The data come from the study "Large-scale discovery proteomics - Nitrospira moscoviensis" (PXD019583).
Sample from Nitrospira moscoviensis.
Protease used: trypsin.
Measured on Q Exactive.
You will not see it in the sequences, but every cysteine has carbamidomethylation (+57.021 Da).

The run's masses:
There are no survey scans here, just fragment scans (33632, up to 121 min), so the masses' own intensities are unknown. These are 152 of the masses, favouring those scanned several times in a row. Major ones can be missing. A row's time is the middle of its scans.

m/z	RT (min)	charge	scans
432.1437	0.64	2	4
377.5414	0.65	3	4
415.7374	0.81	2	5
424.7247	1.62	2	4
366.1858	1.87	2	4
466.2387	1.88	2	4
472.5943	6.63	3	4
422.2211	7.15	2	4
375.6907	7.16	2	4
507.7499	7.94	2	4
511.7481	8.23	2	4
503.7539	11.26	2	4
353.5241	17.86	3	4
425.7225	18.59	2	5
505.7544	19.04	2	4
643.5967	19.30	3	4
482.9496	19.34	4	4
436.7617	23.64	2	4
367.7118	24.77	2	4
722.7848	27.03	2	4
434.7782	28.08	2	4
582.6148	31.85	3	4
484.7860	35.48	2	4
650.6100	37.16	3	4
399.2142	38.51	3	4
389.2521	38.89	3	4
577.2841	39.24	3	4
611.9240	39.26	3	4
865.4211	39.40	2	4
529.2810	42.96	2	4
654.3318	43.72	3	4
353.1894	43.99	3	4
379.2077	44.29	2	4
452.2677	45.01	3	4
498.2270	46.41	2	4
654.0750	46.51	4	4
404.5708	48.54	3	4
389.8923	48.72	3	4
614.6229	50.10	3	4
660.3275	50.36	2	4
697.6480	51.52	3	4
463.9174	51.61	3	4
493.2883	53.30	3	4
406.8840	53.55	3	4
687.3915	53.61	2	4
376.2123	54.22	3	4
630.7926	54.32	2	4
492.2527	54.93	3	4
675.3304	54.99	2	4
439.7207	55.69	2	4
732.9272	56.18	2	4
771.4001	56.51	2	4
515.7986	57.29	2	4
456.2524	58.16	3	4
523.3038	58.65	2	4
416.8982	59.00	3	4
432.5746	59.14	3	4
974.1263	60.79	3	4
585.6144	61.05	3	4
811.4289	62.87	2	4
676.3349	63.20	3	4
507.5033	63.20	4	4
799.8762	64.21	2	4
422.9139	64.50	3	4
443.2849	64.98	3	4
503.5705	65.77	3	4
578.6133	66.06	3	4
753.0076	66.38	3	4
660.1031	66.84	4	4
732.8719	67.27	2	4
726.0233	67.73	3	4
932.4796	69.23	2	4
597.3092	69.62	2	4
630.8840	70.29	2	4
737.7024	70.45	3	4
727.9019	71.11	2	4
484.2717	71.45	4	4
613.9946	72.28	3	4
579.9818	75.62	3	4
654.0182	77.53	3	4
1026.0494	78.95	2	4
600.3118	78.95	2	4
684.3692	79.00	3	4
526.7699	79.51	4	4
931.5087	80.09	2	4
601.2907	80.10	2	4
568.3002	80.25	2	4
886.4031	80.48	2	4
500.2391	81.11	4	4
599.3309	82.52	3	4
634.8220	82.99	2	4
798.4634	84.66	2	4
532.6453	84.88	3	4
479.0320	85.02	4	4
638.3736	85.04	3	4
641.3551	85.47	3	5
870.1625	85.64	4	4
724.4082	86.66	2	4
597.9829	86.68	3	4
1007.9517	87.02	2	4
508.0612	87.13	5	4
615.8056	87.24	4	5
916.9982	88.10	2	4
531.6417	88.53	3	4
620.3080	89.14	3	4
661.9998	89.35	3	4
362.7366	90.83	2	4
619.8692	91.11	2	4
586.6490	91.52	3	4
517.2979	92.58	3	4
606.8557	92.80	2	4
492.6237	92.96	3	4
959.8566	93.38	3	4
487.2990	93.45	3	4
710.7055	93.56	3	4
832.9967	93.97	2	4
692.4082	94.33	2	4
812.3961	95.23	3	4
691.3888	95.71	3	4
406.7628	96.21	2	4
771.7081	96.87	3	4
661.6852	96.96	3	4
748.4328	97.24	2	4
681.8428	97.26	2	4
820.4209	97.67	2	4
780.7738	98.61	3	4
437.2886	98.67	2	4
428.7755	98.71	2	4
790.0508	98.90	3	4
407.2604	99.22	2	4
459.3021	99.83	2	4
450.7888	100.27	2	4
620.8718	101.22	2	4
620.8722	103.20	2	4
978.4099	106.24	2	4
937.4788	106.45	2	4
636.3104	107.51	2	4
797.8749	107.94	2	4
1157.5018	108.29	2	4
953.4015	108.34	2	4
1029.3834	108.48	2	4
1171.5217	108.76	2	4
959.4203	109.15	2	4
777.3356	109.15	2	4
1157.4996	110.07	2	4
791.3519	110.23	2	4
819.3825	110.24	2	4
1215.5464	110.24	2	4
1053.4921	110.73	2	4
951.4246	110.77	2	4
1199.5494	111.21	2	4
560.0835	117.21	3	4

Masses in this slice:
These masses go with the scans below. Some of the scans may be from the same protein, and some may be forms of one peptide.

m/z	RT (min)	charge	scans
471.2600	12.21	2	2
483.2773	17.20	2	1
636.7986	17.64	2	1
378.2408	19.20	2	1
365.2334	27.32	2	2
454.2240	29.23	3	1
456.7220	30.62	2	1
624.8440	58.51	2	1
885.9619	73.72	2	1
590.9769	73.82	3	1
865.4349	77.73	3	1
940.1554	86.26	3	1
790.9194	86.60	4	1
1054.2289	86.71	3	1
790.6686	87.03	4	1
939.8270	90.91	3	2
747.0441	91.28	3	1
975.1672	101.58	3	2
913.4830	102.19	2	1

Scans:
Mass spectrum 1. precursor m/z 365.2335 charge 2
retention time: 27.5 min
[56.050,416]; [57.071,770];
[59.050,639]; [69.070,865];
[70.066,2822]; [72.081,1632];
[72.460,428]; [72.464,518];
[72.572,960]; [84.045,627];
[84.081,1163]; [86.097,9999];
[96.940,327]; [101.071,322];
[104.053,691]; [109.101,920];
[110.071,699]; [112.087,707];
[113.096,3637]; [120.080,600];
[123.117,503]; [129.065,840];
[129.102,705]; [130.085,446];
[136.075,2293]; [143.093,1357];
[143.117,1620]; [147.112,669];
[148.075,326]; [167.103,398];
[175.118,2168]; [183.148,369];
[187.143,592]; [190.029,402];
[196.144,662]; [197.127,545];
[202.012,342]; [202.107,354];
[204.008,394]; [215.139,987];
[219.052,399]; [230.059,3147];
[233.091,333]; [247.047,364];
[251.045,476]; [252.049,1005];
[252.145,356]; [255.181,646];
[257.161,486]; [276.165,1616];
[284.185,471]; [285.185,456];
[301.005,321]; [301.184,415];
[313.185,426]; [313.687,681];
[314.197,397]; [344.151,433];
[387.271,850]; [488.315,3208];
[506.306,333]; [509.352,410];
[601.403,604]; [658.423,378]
Interpretation: AGITLVR
Probability correct: 99%
Annotation:
ion	m/z
V immonium	72.081
L/I immonium	86.097
a2+	101.071
R-NH3 immonium	112.087
b2+	129.065
y1+	175.118
y2-NH3+	257.161
y3+	387.271
y4+	488.315
y5+	601.403
y6+	658.423

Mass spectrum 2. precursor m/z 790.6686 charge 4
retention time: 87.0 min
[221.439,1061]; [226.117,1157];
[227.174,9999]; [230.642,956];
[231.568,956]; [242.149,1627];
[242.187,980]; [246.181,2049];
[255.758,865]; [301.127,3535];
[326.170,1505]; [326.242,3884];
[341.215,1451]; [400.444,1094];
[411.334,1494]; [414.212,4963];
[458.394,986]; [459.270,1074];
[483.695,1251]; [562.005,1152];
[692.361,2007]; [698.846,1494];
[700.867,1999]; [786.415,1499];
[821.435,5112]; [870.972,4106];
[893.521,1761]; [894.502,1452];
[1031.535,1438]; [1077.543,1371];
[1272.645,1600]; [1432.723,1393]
Interpretation: ILVLTSYAEDNTVVAAVQNGAHGYALKDVK
Probability correct: 90%
Annotation:
ion	m/z
b2+	227.174
VAA internal	242.149
LK internal	242.187
y2+	246.181
b3+	326.242
VVAA internal	341.215
y13-NH3++	692.361
y13++	700.867
prec-NH3++++	786.415
y16++	821.435
y17++	870.972
y8+	893.521
y12+	1272.645

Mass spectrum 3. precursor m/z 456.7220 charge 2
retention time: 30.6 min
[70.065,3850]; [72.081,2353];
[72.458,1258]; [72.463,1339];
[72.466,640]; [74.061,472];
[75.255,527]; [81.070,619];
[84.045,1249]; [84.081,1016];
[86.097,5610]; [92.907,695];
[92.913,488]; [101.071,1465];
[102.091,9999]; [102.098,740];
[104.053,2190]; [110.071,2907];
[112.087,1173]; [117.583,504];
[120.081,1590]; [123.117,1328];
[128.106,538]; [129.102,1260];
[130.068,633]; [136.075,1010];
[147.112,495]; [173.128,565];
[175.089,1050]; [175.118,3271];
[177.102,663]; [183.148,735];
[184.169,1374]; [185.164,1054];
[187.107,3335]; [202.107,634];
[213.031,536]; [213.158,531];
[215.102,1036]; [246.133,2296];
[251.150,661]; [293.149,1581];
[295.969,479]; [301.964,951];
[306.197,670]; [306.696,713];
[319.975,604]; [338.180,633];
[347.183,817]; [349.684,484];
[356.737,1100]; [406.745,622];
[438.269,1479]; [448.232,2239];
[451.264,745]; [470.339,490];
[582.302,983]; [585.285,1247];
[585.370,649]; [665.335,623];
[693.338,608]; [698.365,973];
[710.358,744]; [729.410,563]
Interpretation: MAQMIYR
Probability correct: 99%
Annotation:
ion	m/z
Q-NH3 immonium	84.045
L/I immonium	86.097
Q immonium	101.071
M immonium	104.053
R-NH3 immonium	112.087
Y immonium	136.075
a2+	175.089
y1+	175.118
y2+	338.180
y3+	451.264
y4+	582.302
y5-NH3+	693.338
y5+	710.358

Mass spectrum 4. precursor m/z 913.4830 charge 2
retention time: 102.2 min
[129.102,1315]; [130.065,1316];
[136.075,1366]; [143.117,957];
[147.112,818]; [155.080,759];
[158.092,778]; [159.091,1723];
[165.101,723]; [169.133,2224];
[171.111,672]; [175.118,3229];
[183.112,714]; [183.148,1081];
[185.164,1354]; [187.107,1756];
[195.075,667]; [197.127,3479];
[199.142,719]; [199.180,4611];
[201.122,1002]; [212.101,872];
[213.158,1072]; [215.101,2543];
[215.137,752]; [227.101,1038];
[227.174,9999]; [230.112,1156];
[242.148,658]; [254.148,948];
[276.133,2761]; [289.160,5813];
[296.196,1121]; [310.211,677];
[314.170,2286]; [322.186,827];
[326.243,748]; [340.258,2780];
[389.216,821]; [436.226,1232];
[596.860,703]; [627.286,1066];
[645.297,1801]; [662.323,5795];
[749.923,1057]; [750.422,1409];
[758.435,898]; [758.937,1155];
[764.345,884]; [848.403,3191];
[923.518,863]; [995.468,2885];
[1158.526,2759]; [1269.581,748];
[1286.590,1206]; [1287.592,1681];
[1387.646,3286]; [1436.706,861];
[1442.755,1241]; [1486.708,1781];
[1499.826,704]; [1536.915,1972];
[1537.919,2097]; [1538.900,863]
Interpretation: LLIVTQYFWPENFR
Probability correct: 99%
Annotation:
ion	m/z
Y immonium	136.075
y1-NH3+	158.092
W immonium	159.091
y1+	175.118
VT-H2O internal	183.112
IV-CO internal	185.164
a2+	199.180
VT internal	201.122
TQ-H2O internal	212.101
IV internal	213.158
PE internal	227.101
b2+	227.174
TQ internal	230.112
y2+	322.186
LIV internal	326.243
b3+	340.258
y3+	436.226
y5-NH3+	645.297
y5+	662.323
y6+	848.403
y7+	995.468
y8+	1158.526
y9+	1286.590
y9+ iso1	1287.592
y10+	1387.646
y11+	1486.708

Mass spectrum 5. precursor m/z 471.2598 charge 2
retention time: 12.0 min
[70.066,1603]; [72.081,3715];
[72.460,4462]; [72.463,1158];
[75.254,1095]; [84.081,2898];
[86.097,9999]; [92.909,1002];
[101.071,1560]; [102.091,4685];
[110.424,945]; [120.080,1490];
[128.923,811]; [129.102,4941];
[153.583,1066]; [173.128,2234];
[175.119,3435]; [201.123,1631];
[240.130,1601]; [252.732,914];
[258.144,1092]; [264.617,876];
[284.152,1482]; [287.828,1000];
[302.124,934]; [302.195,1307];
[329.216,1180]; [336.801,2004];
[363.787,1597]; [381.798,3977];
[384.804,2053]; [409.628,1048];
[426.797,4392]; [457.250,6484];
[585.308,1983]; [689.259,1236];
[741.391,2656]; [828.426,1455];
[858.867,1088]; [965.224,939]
Interpretation: LSGVQPGQR
Probability correct: 99%
Annotation:
ion	m/z
P immonium	70.066
V immonium	72.081
L/I immonium	86.097
Q immonium	101.071
a2+	173.128
y1+	175.119
b2+	201.123
b3-H2O+	240.130
b3+	258.144
y4+	457.250
y5+	585.308
y7+	741.391
y8+	828.426

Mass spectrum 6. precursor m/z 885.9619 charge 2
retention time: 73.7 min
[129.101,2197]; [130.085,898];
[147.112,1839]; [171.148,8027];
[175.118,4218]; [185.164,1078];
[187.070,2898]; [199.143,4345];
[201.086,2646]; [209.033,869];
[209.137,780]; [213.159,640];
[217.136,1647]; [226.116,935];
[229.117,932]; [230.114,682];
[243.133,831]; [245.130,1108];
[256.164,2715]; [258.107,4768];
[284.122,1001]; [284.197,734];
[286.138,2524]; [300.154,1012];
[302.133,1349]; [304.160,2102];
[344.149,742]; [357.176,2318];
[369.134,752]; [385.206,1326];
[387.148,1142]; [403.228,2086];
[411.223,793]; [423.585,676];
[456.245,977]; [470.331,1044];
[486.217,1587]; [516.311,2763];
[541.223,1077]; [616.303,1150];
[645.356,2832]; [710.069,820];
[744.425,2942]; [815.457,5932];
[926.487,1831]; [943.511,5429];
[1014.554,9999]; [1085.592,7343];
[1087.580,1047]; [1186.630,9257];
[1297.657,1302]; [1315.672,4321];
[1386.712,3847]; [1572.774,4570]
Interpretation: VVGEAETAAQAVELVER
Probability correct: 99%
Annotation:
ion	m/z
a2+	171.148
y1+	175.118
LV-CO internal	185.164
GE internal	187.070
b2+	199.143
EA internal	201.086
LV internal	213.159
VE internal	229.117
EL internal	243.133
b3+	256.164
GEA internal	258.107
AET-H2O internal	284.122
VGE internal	286.138
AVE internal	300.154
AET internal	302.133
y2+	304.160
VGEA internal	357.176
b4+	385.206
GEAE internal	387.148
y3+	403.228
b5+	456.245
y4+	516.311
y5+	645.356
y6+	744.425
y7+	815.457
y8-NH3+	926.487
y8+	943.511
y9+	1014.554
y10+	1085.592
y11+	1186.630
y12-H2O+	1297.657
y12+	1315.672
y13+	1386.712
y15+	1572.774

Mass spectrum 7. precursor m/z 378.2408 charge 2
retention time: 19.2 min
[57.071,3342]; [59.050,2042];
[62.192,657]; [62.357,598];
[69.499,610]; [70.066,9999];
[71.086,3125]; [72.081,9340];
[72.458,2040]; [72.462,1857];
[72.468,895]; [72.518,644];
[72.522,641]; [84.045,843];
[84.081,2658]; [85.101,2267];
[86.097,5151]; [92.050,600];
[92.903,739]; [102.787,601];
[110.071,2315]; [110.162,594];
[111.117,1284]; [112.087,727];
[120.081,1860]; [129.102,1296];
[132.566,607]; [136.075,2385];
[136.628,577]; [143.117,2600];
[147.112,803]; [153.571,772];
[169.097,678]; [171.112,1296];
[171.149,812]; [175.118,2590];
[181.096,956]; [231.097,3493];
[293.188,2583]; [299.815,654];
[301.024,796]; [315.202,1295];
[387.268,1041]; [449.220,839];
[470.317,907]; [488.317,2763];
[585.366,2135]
Interpretation: VAPTVLR
Probability correct: 90%
Annotation:
ion	m/z
P immonium	70.066
V immonium	72.081
L/I immonium	86.097
R-NH3 immonium	112.087
a2+	143.117
AP internal	169.097
b2+	171.112
y1+	175.118
y5++	293.188
y3+	387.268
y4+	488.317
y5+	585.366

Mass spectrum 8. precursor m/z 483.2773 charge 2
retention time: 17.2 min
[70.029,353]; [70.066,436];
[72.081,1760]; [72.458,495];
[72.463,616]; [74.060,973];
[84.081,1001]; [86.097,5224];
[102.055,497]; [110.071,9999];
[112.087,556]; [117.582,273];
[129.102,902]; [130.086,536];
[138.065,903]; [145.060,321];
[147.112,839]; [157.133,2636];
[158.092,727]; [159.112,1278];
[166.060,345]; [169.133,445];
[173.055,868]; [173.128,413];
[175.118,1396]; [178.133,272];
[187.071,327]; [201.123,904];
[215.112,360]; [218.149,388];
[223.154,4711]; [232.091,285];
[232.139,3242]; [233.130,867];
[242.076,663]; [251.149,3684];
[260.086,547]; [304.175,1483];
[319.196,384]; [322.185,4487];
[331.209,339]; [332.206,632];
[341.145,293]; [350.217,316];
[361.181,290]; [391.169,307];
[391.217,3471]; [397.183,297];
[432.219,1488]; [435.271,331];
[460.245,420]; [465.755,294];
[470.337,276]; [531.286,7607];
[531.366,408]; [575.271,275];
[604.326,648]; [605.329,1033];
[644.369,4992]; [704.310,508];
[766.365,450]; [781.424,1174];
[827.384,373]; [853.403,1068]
Interpretation: AIHIVAEGR
Probability correct: 65%
Alternatives: AIHLVAEGR (35%)
These differ only by I and L, which have the same mass.
Annotation for the first candidate:
ion	m/z
V immonium	72.081
L/I immonium	86.097
E immonium	102.055
H immonium	110.071
R-NH3 immonium	112.087
a2+	157.133
y1-NH3+	158.092
y1+	175.118
EG internal	187.071
y2-NH3+	215.112
IH-CO internal	223.154
y2+	232.139
IH internal	251.149
b3-H2O+	304.175
b3+	322.185
HIV internal	350.217
y3+	361.181
y7++	391.217
y4+	432.219
b4+	435.271
y5+	531.286
y6+	644.369
y7+	781.424

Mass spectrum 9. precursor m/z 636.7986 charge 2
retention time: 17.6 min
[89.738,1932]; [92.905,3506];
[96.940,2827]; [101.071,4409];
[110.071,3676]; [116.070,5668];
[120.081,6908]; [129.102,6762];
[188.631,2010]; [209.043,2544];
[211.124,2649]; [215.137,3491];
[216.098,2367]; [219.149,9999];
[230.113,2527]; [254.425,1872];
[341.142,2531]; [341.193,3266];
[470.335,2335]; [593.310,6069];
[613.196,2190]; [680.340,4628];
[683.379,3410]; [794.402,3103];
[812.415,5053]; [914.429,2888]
Interpretation: ETQSFSPSRHP
Probability correct: 90%
Annotation:
ion	m/z
Q immonium	101.071
H immonium	110.071
y1+	116.070
F immonium	120.081
b3-H2O+	341.142
PSR internal	341.193
y5+	593.310
y6+	680.340

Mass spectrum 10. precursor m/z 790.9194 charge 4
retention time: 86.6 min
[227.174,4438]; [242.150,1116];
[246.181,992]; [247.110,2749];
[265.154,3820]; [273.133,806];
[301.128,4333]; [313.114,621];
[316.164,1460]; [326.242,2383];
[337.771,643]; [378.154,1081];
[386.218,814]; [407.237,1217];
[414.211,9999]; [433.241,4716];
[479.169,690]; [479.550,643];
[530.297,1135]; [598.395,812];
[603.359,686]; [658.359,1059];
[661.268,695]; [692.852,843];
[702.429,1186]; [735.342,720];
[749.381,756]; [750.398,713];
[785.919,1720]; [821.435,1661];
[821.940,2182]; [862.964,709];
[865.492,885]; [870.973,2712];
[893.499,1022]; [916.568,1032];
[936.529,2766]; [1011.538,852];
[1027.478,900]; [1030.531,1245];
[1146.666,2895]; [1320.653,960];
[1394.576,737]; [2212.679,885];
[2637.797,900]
Interpretation: ILVLTSYAEDNTVVAAVQNGAHGYALKDVK with an M+1 precursor
Probability correct: 90%
Annotation:
ion	m/z
b2+	227.174
VAA internal	242.150
y2+	246.181
b3+	326.242
y14++	750.398
y15++	785.919
y16++	821.435
y16++ iso1	821.940
y17++	870.973
y8+	893.499
b12+	1320.653

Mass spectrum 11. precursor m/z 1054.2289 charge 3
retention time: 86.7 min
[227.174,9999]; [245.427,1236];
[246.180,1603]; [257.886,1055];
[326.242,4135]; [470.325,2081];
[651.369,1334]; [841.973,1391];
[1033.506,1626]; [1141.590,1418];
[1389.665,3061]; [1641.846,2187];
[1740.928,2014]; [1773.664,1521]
Interpretation: ILVLTSYAEDNTVVAAVQNGAHGYALKDVK with an M+1 precursor
Probability correct: 55%
Annotation:
ion	m/z
b2+	227.174
y2+	246.180
b3+	326.242
y11-NH3+	1141.590
y16+	1641.846
y17+	1740.928

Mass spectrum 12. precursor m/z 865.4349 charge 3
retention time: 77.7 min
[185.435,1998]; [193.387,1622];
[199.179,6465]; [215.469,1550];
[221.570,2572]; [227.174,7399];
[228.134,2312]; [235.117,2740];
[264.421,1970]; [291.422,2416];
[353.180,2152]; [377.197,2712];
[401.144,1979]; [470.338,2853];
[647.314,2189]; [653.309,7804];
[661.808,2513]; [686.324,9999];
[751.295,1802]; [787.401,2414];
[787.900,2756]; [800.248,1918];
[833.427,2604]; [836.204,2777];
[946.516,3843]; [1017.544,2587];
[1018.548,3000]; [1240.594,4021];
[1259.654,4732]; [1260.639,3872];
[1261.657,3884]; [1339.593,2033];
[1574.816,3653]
Interpretation: ILVQSMAFMPHVAQQQVPPDAMR
Probability correct: 60%
Annotation:
ion	m/z
a2+	199.179
b2+	227.174
y3+	377.197
y6+	686.324
y14++	787.401
y14++ iso1	787.900
y11+	1240.594

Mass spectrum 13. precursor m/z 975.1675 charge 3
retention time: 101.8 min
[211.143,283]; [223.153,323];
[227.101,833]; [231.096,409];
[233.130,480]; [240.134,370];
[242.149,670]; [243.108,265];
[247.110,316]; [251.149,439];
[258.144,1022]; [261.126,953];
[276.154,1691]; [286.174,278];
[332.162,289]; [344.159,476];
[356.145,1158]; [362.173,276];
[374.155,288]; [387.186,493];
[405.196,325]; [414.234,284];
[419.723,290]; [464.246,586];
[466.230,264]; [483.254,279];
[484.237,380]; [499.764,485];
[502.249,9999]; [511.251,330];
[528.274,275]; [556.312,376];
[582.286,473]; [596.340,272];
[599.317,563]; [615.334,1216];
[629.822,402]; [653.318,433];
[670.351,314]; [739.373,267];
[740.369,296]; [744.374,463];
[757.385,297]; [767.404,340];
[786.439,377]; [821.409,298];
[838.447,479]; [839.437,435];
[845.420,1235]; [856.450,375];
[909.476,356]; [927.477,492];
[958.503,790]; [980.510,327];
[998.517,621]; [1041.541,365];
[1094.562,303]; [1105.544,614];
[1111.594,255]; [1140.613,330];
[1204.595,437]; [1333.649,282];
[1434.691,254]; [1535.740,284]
Interpretation: WFTTHLEGLREKVQAAQEALYLYR with an M+1 precursor
Probability correct: 15%
Alternatives: DQHRVVVFDRAAELITQAETQGGVGAR (15%); WFTTHLEGLREKVQ[+0.9840]AAQEALYLYR (5%)
Annotation for the first candidate:
ion	m/z
y7++	464.246
y8++	528.274
y10++	599.317
y7-H2O+	909.476
y7+	927.477
b17++	998.517

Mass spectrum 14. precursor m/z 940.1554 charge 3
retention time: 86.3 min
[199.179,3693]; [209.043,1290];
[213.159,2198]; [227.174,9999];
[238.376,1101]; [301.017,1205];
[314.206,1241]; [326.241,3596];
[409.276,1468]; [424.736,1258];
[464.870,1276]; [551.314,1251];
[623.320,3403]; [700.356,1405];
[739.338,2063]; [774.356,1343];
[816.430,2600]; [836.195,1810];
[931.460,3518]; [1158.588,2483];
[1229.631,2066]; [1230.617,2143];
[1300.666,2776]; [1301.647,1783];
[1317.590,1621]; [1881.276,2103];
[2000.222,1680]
Against scan 2, this peptide measures about 341.20 Da lighter. Recurring here: that scan's b2+ and b3+. Shifted by that mass: that scan's y12+ to 931.460 (y9+ here).
Interpretation: ILVLTSYAEDNTVVAAVQN[+0.9840]GAHGYALK
Probability correct: 90%
Annotation:
ion	m/z
a2+	199.179
LV internal	213.159
b2+	227.174
y3-NH3+	314.206
b3+	326.241
y5+	551.314
y8+	816.430
y9+	931.460
y11+	1158.588
y12+	1229.631
y13+	1300.666

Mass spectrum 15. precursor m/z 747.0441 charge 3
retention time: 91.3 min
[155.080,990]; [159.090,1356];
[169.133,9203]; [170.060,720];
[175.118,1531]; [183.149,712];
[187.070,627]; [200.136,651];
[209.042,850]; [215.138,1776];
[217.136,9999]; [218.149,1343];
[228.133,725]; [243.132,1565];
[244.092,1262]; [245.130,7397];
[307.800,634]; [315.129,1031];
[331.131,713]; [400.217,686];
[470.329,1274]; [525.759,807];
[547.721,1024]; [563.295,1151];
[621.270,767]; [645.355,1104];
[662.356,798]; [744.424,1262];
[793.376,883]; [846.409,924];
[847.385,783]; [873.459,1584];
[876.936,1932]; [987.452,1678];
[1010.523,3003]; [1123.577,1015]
Interpretation: IMIEGEQDSLIHEVAENLAK
Probability correct: 90%
Annotation:
ion	m/z
EG internal	187.070
y2-H2O+	200.136
IE-CO internal	215.138
a2+	217.136
y2+	218.149
NL internal	228.133
IE internal	243.132
QD internal	244.092
b2+	245.130
GEQ internal	315.129
y6+	645.355
y12++	662.356
y7+	744.424
y8+	873.459
y16++	876.936
y9+	1010.523

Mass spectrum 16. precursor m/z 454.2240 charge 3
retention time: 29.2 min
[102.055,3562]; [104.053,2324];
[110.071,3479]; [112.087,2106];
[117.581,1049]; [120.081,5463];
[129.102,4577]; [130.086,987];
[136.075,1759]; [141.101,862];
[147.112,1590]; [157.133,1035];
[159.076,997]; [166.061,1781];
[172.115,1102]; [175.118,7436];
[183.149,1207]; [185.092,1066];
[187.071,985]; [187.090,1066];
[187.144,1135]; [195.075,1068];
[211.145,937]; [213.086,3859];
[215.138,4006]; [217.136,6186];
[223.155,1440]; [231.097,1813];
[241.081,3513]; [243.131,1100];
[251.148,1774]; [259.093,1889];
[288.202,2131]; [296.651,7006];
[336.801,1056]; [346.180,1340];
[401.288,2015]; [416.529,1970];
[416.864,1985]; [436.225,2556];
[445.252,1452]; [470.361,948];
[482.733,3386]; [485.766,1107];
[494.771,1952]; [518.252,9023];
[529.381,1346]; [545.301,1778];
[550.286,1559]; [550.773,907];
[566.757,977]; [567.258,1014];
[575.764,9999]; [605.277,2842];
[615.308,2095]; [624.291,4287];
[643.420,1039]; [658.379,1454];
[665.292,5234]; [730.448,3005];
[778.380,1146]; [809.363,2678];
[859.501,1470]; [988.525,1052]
Interpretation: LPDASGIDTCRR
Probability correct: 99%
Annotation:
ion	m/z
R-NH3 immonium	112.087
y1+	175.118
a2+	183.149
b2+	211.145
y4++	296.651
y11+++	416.529
y11+++ iso1	416.864
y8++	482.733
y9++	518.252
y10-H2O++	566.757
y10-H2O++ iso1	567.258
y10++	575.764
y11++	624.291
Likely interfering peptide: LEEEESNKLLR (3+), giving b2+ 243.131, y2+ 288.202, y3+ 401.288, y4+ 529.381, y5+ 643.420, y7+ 859.501

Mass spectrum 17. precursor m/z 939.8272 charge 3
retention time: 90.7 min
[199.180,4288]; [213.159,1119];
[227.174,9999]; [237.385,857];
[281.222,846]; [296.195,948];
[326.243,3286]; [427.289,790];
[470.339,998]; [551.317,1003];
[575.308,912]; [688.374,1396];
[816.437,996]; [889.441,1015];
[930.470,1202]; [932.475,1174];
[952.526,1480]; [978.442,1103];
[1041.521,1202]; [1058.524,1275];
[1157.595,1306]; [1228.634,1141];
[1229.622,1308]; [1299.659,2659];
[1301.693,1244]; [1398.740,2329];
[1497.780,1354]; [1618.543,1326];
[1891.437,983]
Compared with scan 14, this peptide measures about 0.98 Da lighter. The peaks in common include scan 14's b2+, b3+, y5+ and y8+. Shifted by that mass: scan 14's y9+ to 930.470, y11+ to 1157.595, y12+ to 1228.634, y13+ to 1299.659.
Interpretation: ILVLTSYAEDNTVVAAVQNGAHGYALK
Probability correct: 90%
Annotation:
ion	m/z
a2+	199.180
LV internal	213.159
b2+	227.174
b3+	326.243
LVLT internal	427.289
y5+	551.317
y6+	688.374
y8+	816.437
y9+	930.470
y10-NH3+	1041.521
y10+	1058.524
y11+	1157.595
y12+	1228.634
y13+	1299.659
y14+	1398.740
y15+	1497.780

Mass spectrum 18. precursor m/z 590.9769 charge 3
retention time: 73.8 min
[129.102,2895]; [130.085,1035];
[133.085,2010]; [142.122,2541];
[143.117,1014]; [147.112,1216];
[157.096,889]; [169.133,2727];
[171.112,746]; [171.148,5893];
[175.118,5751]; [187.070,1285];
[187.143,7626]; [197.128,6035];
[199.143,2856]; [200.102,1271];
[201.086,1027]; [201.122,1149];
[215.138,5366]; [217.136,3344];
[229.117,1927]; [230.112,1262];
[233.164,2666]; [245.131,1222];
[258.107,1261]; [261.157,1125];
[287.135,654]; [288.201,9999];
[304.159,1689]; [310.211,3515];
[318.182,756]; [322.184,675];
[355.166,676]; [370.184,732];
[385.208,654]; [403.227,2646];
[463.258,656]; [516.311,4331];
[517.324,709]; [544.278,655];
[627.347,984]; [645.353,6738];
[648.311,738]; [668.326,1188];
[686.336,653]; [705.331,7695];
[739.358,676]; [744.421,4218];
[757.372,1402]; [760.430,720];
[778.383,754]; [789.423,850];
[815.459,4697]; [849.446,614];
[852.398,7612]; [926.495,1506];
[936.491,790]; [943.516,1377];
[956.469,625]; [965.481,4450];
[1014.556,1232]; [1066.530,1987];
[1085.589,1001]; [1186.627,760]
The same neutral mass as scan 6, in a different charge state and at about the same time. Recurring here: that scan's y4+, y5+, y6+, y7+, y8+, y9+, y10+ and y11+.
Interpretation: VVGEAETAAQAVELVER
Probability correct: 99%
Annotation:
ion	m/z
a2+	171.148
y1+	175.118
b2+	199.143
GEA internal	258.107
y2-NH3+	287.135
y2+	304.159
b4+	385.208
y3+	403.227
y8-H2O++	463.258
y4+	516.311
y5-H2O+	627.347
y5+	645.353
b7-H2O+	668.326
b7+	686.336
b8-H2O+	739.358
y6+	744.421
b8+	757.372
y15-NH3++	778.383
y7+	815.459
y8-NH3+	926.495
y8+	943.516
b10+	956.469
y9+	1014.556
y10+	1085.589
y11+	1186.627
Likely interfering peptide: ITLFGMNDIR (2+), giving b2+ 215.138, y2+ 288.201, y5+ 648.311, y6+ 705.331, y7+ 852.398, y8+ 965.481, y9+ 1066.530

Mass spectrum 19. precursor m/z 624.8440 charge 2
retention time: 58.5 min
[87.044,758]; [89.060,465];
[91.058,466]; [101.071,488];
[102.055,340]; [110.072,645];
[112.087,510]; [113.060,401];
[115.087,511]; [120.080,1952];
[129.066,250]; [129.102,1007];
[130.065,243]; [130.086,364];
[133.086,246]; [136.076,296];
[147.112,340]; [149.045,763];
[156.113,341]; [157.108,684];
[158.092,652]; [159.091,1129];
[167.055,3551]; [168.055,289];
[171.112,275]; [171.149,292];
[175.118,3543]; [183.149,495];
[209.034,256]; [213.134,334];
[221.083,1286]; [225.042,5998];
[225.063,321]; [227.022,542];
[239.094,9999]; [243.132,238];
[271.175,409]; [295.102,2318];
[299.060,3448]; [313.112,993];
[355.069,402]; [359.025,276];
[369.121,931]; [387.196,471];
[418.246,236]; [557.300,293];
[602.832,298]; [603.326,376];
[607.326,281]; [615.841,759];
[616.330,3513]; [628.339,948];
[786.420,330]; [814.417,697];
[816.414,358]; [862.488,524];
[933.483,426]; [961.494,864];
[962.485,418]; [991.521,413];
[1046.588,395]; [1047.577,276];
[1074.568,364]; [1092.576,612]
Interpretation: RTEAVAWFLR
Probability correct: 99%
Annotation:
ion	m/z
E immonium	102.055
R-NH3 immonium	112.087
F immonium	120.080
y1-H2O+	157.108
y1-NH3+	158.092
W immonium	159.091
y1+	175.118
y2-NH3+	271.175
b3+	387.196
y3-NH3+	418.246
b5+	557.300
prec-H2O++	615.841
prec-NH3++	616.330
b6+	628.339
a7+	786.420
b7+	814.417
y7+	862.488
b9+	1074.568
y9+	1092.576

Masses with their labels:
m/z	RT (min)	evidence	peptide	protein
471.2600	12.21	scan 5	LSGVQPGQR	adh
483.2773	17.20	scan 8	AIHIVAEGR (I or L uncertain)	devR
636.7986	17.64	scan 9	ETQSFSPSRHP	devR
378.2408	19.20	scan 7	VAPTVLR	glmM
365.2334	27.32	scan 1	AGITLVR	glmM
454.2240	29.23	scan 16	LPDASGIDTCRR	devR
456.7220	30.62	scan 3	MAQMIYR	Putative UDP-alpha-N-acetylglucosamine 3-alpha-N-acetyl-L-fucosaminyltransferase (A0A0K2GGZ6)
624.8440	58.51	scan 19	RTEAVAWFLR	devR
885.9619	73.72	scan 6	VVGEAETAAQAVELVER	devR
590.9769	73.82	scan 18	VVGEAETAAQAVELVER	devR
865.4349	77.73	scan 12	ILVQSMAFMPHVAQQQVPPDAMR (uncertain)	Putative UDP-alpha-N-acetylglucosamine 3-alpha-N-acetyl-L-fucosaminyltransferase (A0A0K2GGZ6), if the peptide is right
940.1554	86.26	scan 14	ILVLTSYAEDNTVVAAVQN[+0.9840]GAHGYALK	devR
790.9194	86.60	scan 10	ILVLTSYAEDNTVVAAVQNGAHGYALKDVK with an M+1 precursor	devR
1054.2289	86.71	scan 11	ILVLTSYAEDNTVVAAVQNGAHGYALKDVK with an M+1 precursor (uncertain)	devR, if the peptide is right
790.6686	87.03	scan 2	ILVLTSYAEDNTVVAAVQNGAHGYALKDVK	devR
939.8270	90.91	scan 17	ILVLTSYAEDNTVVAAVQNGAHGYALK	devR
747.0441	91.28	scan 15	IMIEGEQDSLIHEVAENLAK	glmM
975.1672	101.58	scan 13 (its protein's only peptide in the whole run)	WFTTHLEGLREKVQAAQEALYLYR with an M+1 precursor (only a guess)	non-specific protein-tyrosine kinase (A0A0K2GIJ9), if the peptide is right (rests on one peptide)
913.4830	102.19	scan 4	LLIVTQYFWPENFR	Putative UDP-alpha-N-acetylglucosamine 3-alpha-N-acetyl-L-fucosaminyltransferase (A0A0K2GGZ6)

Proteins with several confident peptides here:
- Scans 1, 7 and 15: 3 peptides of Phosphoglucosamine mutase (glmM, A0A0K2GC66). These scans cover residues 199-205, 308-314 and 431-450 of its 457 residues.
- Scans 2, 6, 8, 9, 10, 14, 16, 17, 18 and 19: 7 peptides of Transcriptional regulatory protein DevR (DosR) (devR, A0A0K2G7Q0). These scans cover residues 33-49, 61-72, 82-111, 118-126 and 204-224 of its 224 residues. Scan 11 may belong here too.
- Scans 3 and 4: 2 peptides of Putative UDP-alpha-N-acetylglucosamine 3-alpha-N-acetyl-L-fucosaminyltransferase (NITMOv2_3490, A0A0K2GGZ6). These scans cover residues 3-16 and 161-167 of its 421 residues. Scan 12 may belong here too.